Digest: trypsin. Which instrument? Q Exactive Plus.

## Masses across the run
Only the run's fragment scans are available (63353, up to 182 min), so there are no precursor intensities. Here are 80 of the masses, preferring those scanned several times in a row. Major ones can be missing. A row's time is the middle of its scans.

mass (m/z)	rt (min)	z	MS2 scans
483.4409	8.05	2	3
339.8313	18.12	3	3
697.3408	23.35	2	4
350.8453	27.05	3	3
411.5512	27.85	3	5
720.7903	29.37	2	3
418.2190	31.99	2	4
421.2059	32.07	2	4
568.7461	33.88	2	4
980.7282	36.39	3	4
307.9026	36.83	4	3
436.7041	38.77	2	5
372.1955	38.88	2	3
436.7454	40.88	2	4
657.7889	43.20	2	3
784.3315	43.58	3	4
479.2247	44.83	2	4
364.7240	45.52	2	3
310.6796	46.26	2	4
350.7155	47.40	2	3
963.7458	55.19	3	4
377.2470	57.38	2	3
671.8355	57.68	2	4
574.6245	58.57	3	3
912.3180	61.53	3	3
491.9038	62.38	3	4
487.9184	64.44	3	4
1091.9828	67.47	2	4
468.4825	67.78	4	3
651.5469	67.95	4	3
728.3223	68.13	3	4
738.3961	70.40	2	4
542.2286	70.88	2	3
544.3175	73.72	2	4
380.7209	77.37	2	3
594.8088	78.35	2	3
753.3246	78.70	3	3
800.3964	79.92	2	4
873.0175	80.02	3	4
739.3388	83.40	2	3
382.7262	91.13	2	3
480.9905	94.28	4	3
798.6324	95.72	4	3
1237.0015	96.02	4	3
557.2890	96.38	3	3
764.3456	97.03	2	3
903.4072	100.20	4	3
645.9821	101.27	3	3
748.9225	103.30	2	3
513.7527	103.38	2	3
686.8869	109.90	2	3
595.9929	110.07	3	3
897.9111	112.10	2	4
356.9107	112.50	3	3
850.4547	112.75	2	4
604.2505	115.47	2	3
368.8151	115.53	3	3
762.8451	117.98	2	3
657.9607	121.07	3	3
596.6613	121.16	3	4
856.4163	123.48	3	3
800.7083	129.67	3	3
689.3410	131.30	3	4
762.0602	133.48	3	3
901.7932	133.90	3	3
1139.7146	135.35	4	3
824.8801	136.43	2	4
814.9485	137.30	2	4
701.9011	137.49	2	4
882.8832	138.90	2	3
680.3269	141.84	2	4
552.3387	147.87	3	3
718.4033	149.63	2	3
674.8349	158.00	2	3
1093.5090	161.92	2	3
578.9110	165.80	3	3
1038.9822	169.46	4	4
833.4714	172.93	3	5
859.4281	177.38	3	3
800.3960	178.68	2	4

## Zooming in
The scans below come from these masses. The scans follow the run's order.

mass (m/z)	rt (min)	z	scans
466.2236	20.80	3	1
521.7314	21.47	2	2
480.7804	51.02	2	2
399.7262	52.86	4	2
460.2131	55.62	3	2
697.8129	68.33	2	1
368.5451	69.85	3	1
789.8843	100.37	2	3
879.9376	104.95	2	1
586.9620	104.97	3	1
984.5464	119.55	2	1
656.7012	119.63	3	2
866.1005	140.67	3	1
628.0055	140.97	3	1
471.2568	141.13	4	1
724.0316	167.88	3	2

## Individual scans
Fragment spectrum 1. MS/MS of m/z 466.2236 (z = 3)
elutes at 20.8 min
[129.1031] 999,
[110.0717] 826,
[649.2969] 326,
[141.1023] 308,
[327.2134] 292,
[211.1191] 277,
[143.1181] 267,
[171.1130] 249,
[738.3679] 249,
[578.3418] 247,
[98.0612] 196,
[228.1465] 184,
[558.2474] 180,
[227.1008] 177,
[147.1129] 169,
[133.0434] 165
Marked peaks: 147.1129 [y1], 558.2474 [y5], 649.2969 [y12^2], 171.1130 [b2], 327.2134 [b3], 578.3418 [b6], 738.3679 [b7], 129.1031 [y1-H2O], 143.1181 [a2], 228.1465 [internal AR], 110.0717 [imm(H)], 133.0434 [imm(C(cam))]
Likeliest peptide: VARPPGC(cam)TC(cam)GGHK 0.99

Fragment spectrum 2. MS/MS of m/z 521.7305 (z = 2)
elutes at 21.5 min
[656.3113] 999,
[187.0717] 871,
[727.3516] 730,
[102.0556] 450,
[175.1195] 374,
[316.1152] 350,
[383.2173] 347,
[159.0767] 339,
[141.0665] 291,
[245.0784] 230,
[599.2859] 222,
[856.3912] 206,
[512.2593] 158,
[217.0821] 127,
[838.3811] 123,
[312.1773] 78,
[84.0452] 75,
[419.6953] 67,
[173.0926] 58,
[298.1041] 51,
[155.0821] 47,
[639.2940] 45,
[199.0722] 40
Marked peaks: 175.1195 [y1], 312.1773 [y2], 383.2173 [y3], 512.2593 [y4], 599.2859 [y5], 656.3113 [y6], 727.3516 [y7], 856.3912 [y8], 187.0717 [b2], 316.1152 [b3], 639.2940 [y6-NH3], 838.3811 [y8-H2O], 419.6953 [y8-H2O^2], 298.1041 [b3-H2O], 159.0767 [a2], 199.0722 [internal SE-H2O], 217.0821 [internal SE], 245.0784 [internal DE], 84.0452 [imm(E-H2O)], 102.0556 [imm(E)]
Likeliest peptide: ADEAGSEAHR 0.99

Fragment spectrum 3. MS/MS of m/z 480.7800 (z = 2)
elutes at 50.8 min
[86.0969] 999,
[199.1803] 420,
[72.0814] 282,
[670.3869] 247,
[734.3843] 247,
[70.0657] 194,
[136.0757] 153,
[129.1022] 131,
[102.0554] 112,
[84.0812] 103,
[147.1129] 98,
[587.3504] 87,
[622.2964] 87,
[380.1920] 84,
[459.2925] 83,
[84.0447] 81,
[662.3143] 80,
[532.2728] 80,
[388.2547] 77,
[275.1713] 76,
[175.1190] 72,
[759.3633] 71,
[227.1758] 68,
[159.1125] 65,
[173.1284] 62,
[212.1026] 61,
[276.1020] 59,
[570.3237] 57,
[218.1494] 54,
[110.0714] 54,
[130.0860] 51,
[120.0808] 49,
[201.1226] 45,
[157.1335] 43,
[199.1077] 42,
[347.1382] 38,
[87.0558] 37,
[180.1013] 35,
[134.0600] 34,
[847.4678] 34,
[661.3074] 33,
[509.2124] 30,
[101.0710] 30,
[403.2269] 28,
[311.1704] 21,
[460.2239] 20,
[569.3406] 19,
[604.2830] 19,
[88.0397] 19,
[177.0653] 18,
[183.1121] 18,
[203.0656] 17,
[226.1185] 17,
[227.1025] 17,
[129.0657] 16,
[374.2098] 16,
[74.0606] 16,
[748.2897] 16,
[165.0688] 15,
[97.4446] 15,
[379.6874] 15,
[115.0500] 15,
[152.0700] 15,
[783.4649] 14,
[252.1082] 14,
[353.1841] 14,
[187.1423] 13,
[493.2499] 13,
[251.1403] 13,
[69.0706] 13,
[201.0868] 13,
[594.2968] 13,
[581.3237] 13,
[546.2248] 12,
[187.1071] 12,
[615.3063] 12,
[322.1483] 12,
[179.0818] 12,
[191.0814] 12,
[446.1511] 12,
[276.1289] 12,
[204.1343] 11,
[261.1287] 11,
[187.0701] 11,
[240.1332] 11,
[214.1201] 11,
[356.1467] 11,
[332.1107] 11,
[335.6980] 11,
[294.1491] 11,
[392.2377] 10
Marked peaks: 147.1129 [y1], 218.1494 [y2], 275.1713 [y3], 388.2547 [y4], 459.2925 [y5], 587.3504 [y6], 734.3843 [y7], 847.4678 [y8], 227.1758 [b2], 374.2098 [b3], 129.1022 [y1-H2O], 130.0860 [y1-NH3], 201.1226 [y2-NH3], 570.3237 [y6-NH3], 670.3869 [y7-CH4SO], 199.1803 [a2], 129.0657 [internal GA], 261.1287 [internal IM(ox)], 276.1020 [internal M(ox)Q], 347.1382 [internal M(ox)QA], 460.2239 [internal IM(ox)QA], 84.0447 [imm(Q-NH3)], 84.0812 [imm(K-NH3)], 86.0969 [imm(L/I)], 101.0710 [imm(Q)]
Likeliest peptide: LIM(ox)QALGAK 0.99

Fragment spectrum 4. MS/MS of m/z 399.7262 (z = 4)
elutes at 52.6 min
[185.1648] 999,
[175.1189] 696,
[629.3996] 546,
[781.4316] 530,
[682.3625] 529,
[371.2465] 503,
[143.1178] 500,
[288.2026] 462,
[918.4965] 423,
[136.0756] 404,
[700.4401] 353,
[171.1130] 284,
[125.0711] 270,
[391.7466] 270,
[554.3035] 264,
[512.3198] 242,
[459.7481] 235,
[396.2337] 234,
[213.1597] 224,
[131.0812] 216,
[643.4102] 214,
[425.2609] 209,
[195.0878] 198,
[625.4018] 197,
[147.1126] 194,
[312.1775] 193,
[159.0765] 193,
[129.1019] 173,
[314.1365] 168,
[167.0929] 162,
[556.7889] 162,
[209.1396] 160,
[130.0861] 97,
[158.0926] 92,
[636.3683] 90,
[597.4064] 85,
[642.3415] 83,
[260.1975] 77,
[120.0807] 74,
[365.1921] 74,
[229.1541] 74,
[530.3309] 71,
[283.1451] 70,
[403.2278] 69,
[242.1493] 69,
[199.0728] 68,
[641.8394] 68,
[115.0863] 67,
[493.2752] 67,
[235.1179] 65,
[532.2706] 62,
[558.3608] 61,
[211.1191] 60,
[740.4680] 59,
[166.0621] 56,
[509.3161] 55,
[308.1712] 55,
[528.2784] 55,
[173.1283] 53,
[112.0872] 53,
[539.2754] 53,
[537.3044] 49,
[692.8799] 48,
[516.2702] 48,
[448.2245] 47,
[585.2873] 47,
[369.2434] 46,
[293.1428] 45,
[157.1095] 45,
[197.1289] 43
Marked peaks: 175.1189 [y1], 312.1775 [y2], 425.2609 [y3], 554.3035 [y4], 682.3625 [y5], 781.4316 [y6], 918.4965 [y7], 459.7481 [y7^2], 528.2784 [y8^2], 556.7889 [y9^2], 641.8394 [y11^2], 213.1597 [b2], 157.1095 [y1-H2O], 158.0926 [y1-NH3], 185.1648 [a2], 308.1712 [internal IGH], 365.1921 [internal HVQ], 112.0872 [imm(R-NH3)], 642.3415 [y11^2+i]
Likeliest peptide: LVTGIGHHVQELHR 0.99

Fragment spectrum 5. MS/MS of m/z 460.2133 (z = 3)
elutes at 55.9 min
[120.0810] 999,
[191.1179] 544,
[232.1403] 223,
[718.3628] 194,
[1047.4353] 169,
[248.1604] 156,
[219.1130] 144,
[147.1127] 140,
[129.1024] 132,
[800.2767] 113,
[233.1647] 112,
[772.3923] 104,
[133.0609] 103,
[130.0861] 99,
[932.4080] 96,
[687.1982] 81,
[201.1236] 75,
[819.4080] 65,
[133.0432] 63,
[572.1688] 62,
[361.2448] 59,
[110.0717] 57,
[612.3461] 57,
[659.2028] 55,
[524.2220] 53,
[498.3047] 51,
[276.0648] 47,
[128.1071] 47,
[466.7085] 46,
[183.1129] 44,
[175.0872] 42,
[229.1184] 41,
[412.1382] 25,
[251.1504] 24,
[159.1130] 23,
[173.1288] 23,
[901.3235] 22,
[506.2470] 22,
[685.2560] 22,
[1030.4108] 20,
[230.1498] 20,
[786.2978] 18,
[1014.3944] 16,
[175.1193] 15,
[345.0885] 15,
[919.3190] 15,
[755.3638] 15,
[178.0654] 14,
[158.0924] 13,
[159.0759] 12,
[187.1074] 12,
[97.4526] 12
Marked peaks: 147.1127 [y1], 248.1604 [y2], 361.2448 [y3], 498.3047 [y4], 612.3461 [y5], 932.4080 [y7], 466.7085 [y7^2], 1047.4353 [y8], 524.2220 [y8^2], 219.1130 [b2], 129.1024 [y1-H2O], 130.0861 [y1-NH3], 230.1498 [y2-H2O], 1030.4108 [y8-NH3], 191.1179 [a2], 201.1236 [internal ID-CO], 229.1184 [internal ID], 251.1504 [internal HI], 276.0648 [internal DC(cam)], 412.1382 [internal C(cam)NH], 572.1688 [internal C(cam)C(cam)NH], 110.0717 [imm(H)], 120.0810 [imm(F)], 133.0432 [imm(C(cam))]
Likeliest peptide: AFIDC(cam)C(cam)NHITK 0.99

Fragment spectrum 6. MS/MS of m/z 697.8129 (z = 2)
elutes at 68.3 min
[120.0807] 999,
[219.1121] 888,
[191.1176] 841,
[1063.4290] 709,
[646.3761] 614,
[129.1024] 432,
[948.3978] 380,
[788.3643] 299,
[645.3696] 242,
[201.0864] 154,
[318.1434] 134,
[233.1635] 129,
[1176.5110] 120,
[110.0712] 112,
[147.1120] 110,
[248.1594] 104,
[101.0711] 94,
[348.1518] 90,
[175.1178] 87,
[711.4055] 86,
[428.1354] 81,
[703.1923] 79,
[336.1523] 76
Against scan 5, this peptide measures about 15.99 Da heavier. Shared peaks include that scan's b2, y1 and y2. Moved by the same mass: scan 5's y7 to 948.3978, y8 to 1063.4290.
Marked peaks: 147.1120 [y1], 248.1594 [y2], 788.3643 [y6], 948.3978 [y7], 1063.4290 [y8], 1176.5110 [y9], 219.1121 [b2], 129.1024 [y1-H2O], 191.1176 [a2], 428.1354 [internal C(cam)NH(ox)], 110.0712 [imm(H)], 120.0807 [imm(F)]
Likeliest peptide: AFIDC(cam)C(cam)NH(ox)ITK 0.70 or anything else 0.30

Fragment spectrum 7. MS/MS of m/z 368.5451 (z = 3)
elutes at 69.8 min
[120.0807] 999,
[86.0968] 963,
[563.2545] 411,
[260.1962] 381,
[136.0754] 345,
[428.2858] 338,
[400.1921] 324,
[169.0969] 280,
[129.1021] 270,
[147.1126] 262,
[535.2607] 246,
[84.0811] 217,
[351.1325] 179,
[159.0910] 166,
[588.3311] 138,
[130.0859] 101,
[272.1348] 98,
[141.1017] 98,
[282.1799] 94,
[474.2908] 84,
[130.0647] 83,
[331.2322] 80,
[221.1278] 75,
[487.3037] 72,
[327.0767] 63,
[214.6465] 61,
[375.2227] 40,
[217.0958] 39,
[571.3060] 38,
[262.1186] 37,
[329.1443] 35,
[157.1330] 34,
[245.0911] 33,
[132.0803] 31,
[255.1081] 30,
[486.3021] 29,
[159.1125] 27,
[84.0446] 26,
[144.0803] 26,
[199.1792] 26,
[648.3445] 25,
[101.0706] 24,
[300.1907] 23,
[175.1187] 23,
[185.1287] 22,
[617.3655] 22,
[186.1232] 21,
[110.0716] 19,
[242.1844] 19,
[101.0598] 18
Marked peaks: 147.1126 [y1], 260.1962 [y2], 331.2322 [y3], 428.2858 [y4], 214.6465 [y4^2], 272.1348 [b2], 400.1921 [b3], 563.2545 [b4], 129.1021 [y1-H2O], 130.0859 [y1-NH3], 242.1844 [y2-H2O], 255.1081 [b2-NH3], 535.2607 [a4], 141.1017 [internal PA-CO], 157.1330 [internal AL-CO], 169.0969 [internal PA], 185.1287 [internal AL], 282.1799 [internal LPA], 84.0446 [imm(Q-NH3)], 84.0811 [imm(K-NH3)], 86.0968 [imm(L/I)], 101.0706 [imm(Q)], 136.0754 [imm(Y)]
Likeliest peptide: DRQYLPALK 0.99

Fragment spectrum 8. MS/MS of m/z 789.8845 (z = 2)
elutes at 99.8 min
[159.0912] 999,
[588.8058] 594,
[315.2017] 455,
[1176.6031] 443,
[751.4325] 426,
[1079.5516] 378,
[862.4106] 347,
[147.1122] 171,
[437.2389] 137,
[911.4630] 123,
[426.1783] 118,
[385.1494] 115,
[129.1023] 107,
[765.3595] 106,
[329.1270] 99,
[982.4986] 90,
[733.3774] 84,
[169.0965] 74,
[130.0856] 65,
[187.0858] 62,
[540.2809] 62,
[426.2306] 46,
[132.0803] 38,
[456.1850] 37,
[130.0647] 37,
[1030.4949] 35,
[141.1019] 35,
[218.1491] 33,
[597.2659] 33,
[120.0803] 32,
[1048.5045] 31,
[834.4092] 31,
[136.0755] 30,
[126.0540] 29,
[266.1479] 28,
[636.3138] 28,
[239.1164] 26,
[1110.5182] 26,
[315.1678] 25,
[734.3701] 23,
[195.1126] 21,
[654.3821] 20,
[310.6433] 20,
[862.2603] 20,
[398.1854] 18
Marked peaks: 147.1122 [y1], 218.1491 [y2], 315.2017 [y3], 654.3821 [y6], 751.4325 [y7], 911.4630 [y8], 982.4986 [y9], 1079.5516 [y10], 540.2809 [y10^2], 1176.6031 [y11], 588.8058 [y11^2], 597.2659 [b5], 129.1023 [y1-H2O], 130.0856 [y1-NH3], 426.2306 [y4-H2O], 385.1494 [b3-H2O], 141.1019 [internal PA-CO], 169.0965 [internal PA], 195.1126 [internal PP], 266.1479 [internal PPA], 329.1270 [internal PAC(cam)], 426.1783 [internal PPAC(cam)], 437.2389 [internal PPLE], 636.3138 [internal PAC(cam)PPL], 159.0912 [imm(W)]
Likeliest peptide: DTWPPAC(cam)PPLEPAK 0.99

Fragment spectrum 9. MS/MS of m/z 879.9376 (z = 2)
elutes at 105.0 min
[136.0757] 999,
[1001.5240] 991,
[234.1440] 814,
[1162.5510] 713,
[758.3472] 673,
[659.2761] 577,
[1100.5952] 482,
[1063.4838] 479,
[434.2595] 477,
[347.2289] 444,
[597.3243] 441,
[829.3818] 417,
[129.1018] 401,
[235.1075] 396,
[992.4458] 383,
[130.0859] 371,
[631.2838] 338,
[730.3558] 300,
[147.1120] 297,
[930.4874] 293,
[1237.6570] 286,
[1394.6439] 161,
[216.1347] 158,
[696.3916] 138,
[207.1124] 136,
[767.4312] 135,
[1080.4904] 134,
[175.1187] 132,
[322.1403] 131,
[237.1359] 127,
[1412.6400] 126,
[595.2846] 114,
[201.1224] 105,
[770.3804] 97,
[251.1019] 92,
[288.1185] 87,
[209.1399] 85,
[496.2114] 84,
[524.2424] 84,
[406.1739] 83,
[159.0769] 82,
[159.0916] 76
Marked peaks: 147.1120 [y1], 234.1440 [y2], 347.2289 [y3], 434.2595 [y4], 597.3243 [y5], 696.3916 [y6], 767.4312 [y7], 930.4874 [y8], 1001.5240 [y9], 1100.5952 [y10], 1237.6570 [y11], 235.1075 [b2], 322.1403 [b3], 659.2761 [b6], 758.3472 [b7], 829.3818 [b8], 992.4458 [b9], 1063.4838 [b10], 1162.5510 [b11], 1412.6400 [b13], 129.1018 [y1-H2O], 130.0859 [y1-NH3], 216.1347 [y2-H2O], 1394.6439 [b13-H2O], 207.1124 [a2], 631.2838 [a6], 730.3558 [a7], 159.0769 [internal AS], 201.1224 [internal SL], 209.1399 [internal HV-CO], 237.1359 [internal HV], 251.1019 [internal YS], 288.1185 [internal SAE], 136.0757 [imm(Y)]
Likeliest peptide: YASAEHVAYAVYSLSK 0.99

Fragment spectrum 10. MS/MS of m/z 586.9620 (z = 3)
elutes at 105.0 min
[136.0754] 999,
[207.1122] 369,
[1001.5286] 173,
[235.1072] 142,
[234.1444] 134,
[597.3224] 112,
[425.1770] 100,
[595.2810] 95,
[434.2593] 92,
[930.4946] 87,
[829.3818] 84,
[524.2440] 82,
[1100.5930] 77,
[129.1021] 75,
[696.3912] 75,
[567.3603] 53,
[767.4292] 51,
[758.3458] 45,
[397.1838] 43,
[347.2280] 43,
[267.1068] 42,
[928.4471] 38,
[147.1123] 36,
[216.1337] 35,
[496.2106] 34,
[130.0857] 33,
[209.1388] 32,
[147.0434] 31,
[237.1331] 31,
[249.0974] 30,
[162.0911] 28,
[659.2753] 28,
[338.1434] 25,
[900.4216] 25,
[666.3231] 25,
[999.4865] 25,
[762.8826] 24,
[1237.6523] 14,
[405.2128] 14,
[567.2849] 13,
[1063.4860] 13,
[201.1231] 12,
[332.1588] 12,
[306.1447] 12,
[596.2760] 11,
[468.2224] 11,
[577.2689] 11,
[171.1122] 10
The same neutral mass as scan 9, at another charge and at about the same time. Recurring here: that scan's y4, y5, y6, y7, y8, y9, y10 and y11.
Marked peaks: 147.1123 [y1], 234.1444 [y2], 347.2280 [y3], 434.2593 [y4], 597.3224 [y5], 696.3912 [y6], 767.4292 [y7], 930.4946 [y8], 1001.5286 [y9], 1100.5930 [y10], 1237.6523 [y11], 762.8826 [y14^2], 235.1072 [b2], 659.2753 [b6], 758.3458 [b7], 829.3818 [b8], 1063.4860 [b10], 129.1021 [y1-H2O], 130.0857 [y1-NH3], 216.1337 [y2-H2O], 207.1122 [a2], 171.1122 [internal VA], 201.1231 [internal SL], 209.1388 [internal HV-CO], 237.1331 [internal HV], 249.0974 [internal EH-H2O], 267.1068 [internal EH], 306.1447 [internal AYA], 338.1434 [internal AEH], 405.2128 [internal VAYA], 425.1770 [internal SAEH], 136.0754 [imm(Y)]
Likeliest peptide: YASAEHVAYAVYSLSK 0.99

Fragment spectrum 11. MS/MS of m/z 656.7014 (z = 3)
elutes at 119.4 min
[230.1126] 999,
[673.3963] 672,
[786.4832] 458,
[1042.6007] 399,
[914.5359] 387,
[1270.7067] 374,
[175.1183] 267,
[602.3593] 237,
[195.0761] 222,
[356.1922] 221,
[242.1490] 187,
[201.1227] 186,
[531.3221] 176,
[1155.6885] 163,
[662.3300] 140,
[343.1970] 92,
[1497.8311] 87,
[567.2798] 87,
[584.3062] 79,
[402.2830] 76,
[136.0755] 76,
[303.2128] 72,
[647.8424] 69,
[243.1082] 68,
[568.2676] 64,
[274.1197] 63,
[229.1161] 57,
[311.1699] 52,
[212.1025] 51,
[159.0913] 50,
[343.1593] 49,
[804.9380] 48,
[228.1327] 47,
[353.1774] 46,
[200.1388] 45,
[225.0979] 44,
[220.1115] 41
Marked peaks: 175.1183 [y1], 303.2128 [y2], 402.2830 [y3], 531.3221 [y4], 602.3593 [y5], 673.3963 [y6], 786.4832 [y7], 914.5359 [y8], 1042.6007 [y9], 1155.6885 [y10], 1270.7067 [y11], 1497.8311 [y13], 230.1126 [b2], 343.1970 [b3], 804.9380 [y14-NH3^2], 212.1025 [b2-H2O], 568.2676 [b5-NH3], 200.1388 [internal NI-CO], 201.1227 [internal ID-CO], 228.1327 [internal NI], 229.1161 [internal ID], 242.1490 [internal QI], 243.1082 [internal QN], 343.1593 [internal NID], 356.1922 [internal IQN]
Likeliest peptide: TQIQNIDIQQLAAEVKR 0.99

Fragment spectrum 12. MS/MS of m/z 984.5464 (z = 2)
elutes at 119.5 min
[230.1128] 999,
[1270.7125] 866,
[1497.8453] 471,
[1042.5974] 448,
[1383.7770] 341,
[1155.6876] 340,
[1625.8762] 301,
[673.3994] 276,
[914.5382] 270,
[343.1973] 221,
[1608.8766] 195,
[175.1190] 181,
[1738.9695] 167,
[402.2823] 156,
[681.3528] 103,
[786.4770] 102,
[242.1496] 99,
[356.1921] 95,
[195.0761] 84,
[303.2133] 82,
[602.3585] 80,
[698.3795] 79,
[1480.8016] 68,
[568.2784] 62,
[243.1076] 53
The same neutral mass as scan 11, at another charge and at about the same time. Recurring here: scan 11's y5, y6, y7, y8, y9, y10, y11 and y13.
Marked peaks: 175.1190 [y1], 303.2133 [y2], 402.2823 [y3], 602.3585 [y5], 673.3994 [y6], 786.4770 [y7], 914.5382 [y8], 1042.5974 [y9], 1155.6876 [y10], 1270.7125 [y11], 1383.7770 [y12], 1497.8453 [y13], 1625.8762 [y14], 1738.9695 [y15], 230.1128 [b2], 343.1973 [b3], 698.3795 [b6], 1480.8016 [y13-NH3], 1608.8766 [y14-NH3], 568.2784 [b5-NH3], 681.3528 [b6-NH3], 242.1496 [internal QI], 243.1076 [internal QN], 356.1921 [internal IQN]
Likeliest peptide: TQIQNIDIQQLAAEVKR 0.99

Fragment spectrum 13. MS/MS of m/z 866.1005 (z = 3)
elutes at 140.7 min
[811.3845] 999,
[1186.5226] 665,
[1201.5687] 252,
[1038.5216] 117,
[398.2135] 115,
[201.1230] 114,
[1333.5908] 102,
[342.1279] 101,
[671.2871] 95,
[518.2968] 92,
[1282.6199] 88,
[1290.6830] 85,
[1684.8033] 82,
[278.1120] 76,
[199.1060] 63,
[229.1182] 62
Marked peaks: 398.2135 [y3], 811.3845 [y7], 1038.5216 [y9], 1201.5687 [y10], 1684.8033 [y14], 1282.6199 [b11], 201.1230 [internal LS], 278.1120 [internal YN], 342.1279 [internal PED], 671.2871 [internal PEDELS]
Likeliest peptide: LKPEDELSPSWIYNLPGMQHNK 0.90

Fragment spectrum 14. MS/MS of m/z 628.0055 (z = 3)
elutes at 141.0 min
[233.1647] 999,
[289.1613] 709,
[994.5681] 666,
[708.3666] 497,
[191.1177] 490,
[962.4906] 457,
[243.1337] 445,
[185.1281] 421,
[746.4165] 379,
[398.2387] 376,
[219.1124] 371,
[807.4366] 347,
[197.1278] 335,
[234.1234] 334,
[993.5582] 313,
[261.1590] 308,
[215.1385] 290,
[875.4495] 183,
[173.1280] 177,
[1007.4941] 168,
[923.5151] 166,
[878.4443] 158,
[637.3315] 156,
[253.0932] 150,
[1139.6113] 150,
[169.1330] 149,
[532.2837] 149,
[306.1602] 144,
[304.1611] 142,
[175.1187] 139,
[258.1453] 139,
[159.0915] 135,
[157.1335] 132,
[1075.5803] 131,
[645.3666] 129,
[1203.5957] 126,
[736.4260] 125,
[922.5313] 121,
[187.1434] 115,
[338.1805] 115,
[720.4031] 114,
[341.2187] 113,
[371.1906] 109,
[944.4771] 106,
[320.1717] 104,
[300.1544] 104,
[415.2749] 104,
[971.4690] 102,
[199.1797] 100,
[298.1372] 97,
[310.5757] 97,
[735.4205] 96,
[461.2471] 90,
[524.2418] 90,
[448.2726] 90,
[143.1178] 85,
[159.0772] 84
Marked peaks: 175.1187 [y1], 289.1613 [y2], 532.2837 [y4], 645.3666 [y5], 746.4165 [y6], 875.4495 [y7], 962.4906 [y8], 1075.5803 [y9], 338.1805 [b3], 524.2418 [b5], 637.3315 [b6], 708.3666 [b7], 807.4366 [b8], 944.4771 [y8-H2O], 320.1717 [b3-H2O], 173.1280 [a2], 300.1544 [internal DAL], 371.1906 [internal DALA]
Likeliest peptide: SLHDALAVLSETLKDNR 0.99

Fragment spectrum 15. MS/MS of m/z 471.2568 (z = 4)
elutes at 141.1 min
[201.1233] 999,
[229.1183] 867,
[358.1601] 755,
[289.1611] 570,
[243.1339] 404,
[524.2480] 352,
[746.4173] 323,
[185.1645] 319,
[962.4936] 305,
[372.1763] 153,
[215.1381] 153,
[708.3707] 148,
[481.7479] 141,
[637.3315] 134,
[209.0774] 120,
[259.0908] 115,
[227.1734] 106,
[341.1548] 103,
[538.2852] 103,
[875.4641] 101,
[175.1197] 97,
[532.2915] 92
The same neutral mass as scan 14, at another charge and at about the same time. Recurring here: scan 14's b6, b7, y1, y2, y4, y6, y7 and y8.
Marked peaks: 175.1197 [y1], 289.1611 [y2], 532.2915 [y4], 746.4173 [y6], 875.4641 [y7], 962.4936 [y8], 481.7479 [y8^2], 538.2852 [y9^2], 201.1233 [b2], 524.2480 [b5], 637.3315 [b6], 708.3707 [b7], 215.1381 [internal TL]
Likeliest peptide: SLHDALAVLSETLKDNR 0.99

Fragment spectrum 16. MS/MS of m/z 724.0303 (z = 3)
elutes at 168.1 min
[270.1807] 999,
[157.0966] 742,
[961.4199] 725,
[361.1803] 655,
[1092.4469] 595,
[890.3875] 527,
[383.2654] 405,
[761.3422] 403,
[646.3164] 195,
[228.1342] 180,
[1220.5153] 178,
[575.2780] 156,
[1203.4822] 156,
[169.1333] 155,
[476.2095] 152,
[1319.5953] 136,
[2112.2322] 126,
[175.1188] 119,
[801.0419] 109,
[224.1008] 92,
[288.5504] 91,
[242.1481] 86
Marked peaks: no ion series assigned
Likeliest peptide: no confident match

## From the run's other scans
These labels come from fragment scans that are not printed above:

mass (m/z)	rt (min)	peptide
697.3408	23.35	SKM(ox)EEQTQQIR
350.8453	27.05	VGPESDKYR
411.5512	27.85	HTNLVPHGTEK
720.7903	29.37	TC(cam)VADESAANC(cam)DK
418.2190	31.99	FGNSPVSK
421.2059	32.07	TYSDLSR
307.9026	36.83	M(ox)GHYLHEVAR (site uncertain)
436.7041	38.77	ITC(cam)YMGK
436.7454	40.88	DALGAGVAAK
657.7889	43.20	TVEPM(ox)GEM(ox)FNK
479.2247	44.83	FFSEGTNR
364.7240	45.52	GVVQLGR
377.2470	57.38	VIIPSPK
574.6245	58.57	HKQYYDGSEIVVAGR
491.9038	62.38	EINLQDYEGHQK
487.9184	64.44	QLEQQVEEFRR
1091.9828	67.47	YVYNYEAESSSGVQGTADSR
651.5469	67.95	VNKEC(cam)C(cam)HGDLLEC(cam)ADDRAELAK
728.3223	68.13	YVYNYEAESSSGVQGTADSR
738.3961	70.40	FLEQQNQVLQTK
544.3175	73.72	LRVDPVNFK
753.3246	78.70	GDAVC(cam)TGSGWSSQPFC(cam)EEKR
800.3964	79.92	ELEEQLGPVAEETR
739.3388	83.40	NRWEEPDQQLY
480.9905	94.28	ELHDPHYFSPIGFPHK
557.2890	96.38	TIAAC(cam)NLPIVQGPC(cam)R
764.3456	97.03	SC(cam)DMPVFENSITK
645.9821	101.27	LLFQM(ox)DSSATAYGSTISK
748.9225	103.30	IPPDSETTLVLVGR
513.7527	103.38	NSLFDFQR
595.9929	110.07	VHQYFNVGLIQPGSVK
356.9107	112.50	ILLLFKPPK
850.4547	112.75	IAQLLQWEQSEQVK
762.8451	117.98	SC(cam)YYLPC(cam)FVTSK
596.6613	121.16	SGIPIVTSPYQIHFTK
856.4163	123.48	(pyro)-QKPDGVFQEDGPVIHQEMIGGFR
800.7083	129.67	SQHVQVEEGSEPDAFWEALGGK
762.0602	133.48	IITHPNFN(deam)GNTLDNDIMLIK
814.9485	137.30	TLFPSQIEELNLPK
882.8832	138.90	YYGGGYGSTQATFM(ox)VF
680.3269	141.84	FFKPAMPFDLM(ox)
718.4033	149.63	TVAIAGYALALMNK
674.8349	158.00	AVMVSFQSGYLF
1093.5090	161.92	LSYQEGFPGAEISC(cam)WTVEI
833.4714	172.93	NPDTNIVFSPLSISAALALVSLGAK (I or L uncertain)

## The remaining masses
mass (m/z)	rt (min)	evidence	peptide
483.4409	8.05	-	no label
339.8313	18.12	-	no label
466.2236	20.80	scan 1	VARPPGC(cam)TC(cam)GGHK
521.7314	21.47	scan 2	ADEAGSEAHR
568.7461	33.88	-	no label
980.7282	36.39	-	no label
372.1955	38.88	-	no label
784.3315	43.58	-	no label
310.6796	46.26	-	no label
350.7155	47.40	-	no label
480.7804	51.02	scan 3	LIM(ox)QALGAK
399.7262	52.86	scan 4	LVTGIGHHVQELHR
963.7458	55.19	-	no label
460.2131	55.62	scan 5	AFIDC(cam)C(cam)NHITK
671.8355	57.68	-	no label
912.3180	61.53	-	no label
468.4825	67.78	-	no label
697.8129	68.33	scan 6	AFIDC(cam)C(cam)NH(ox)ITK (uncertain)
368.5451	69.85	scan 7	DRQYLPALK
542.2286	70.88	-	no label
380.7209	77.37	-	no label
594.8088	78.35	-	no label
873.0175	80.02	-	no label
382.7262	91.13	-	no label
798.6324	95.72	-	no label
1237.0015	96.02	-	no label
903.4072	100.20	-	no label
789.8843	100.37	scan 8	DTWPPAC(cam)PPLEPAK
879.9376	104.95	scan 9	YASAEHVAYAVYSLSK
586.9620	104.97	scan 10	YASAEHVAYAVYSLSK
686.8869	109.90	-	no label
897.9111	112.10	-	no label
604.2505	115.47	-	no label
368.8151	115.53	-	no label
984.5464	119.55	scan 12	TQIQNIDIQQLAAEVKR
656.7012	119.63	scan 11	TQIQNIDIQQLAAEVKR
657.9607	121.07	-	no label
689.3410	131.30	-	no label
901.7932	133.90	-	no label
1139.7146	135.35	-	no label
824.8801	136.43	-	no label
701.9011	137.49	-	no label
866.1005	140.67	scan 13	LKPEDELSPSWIYNLPGMQHNK
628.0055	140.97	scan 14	SLHDALAVLSETLKDNR
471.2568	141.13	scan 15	SLHDALAVLSETLKDNR
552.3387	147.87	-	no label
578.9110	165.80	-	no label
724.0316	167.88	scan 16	no label
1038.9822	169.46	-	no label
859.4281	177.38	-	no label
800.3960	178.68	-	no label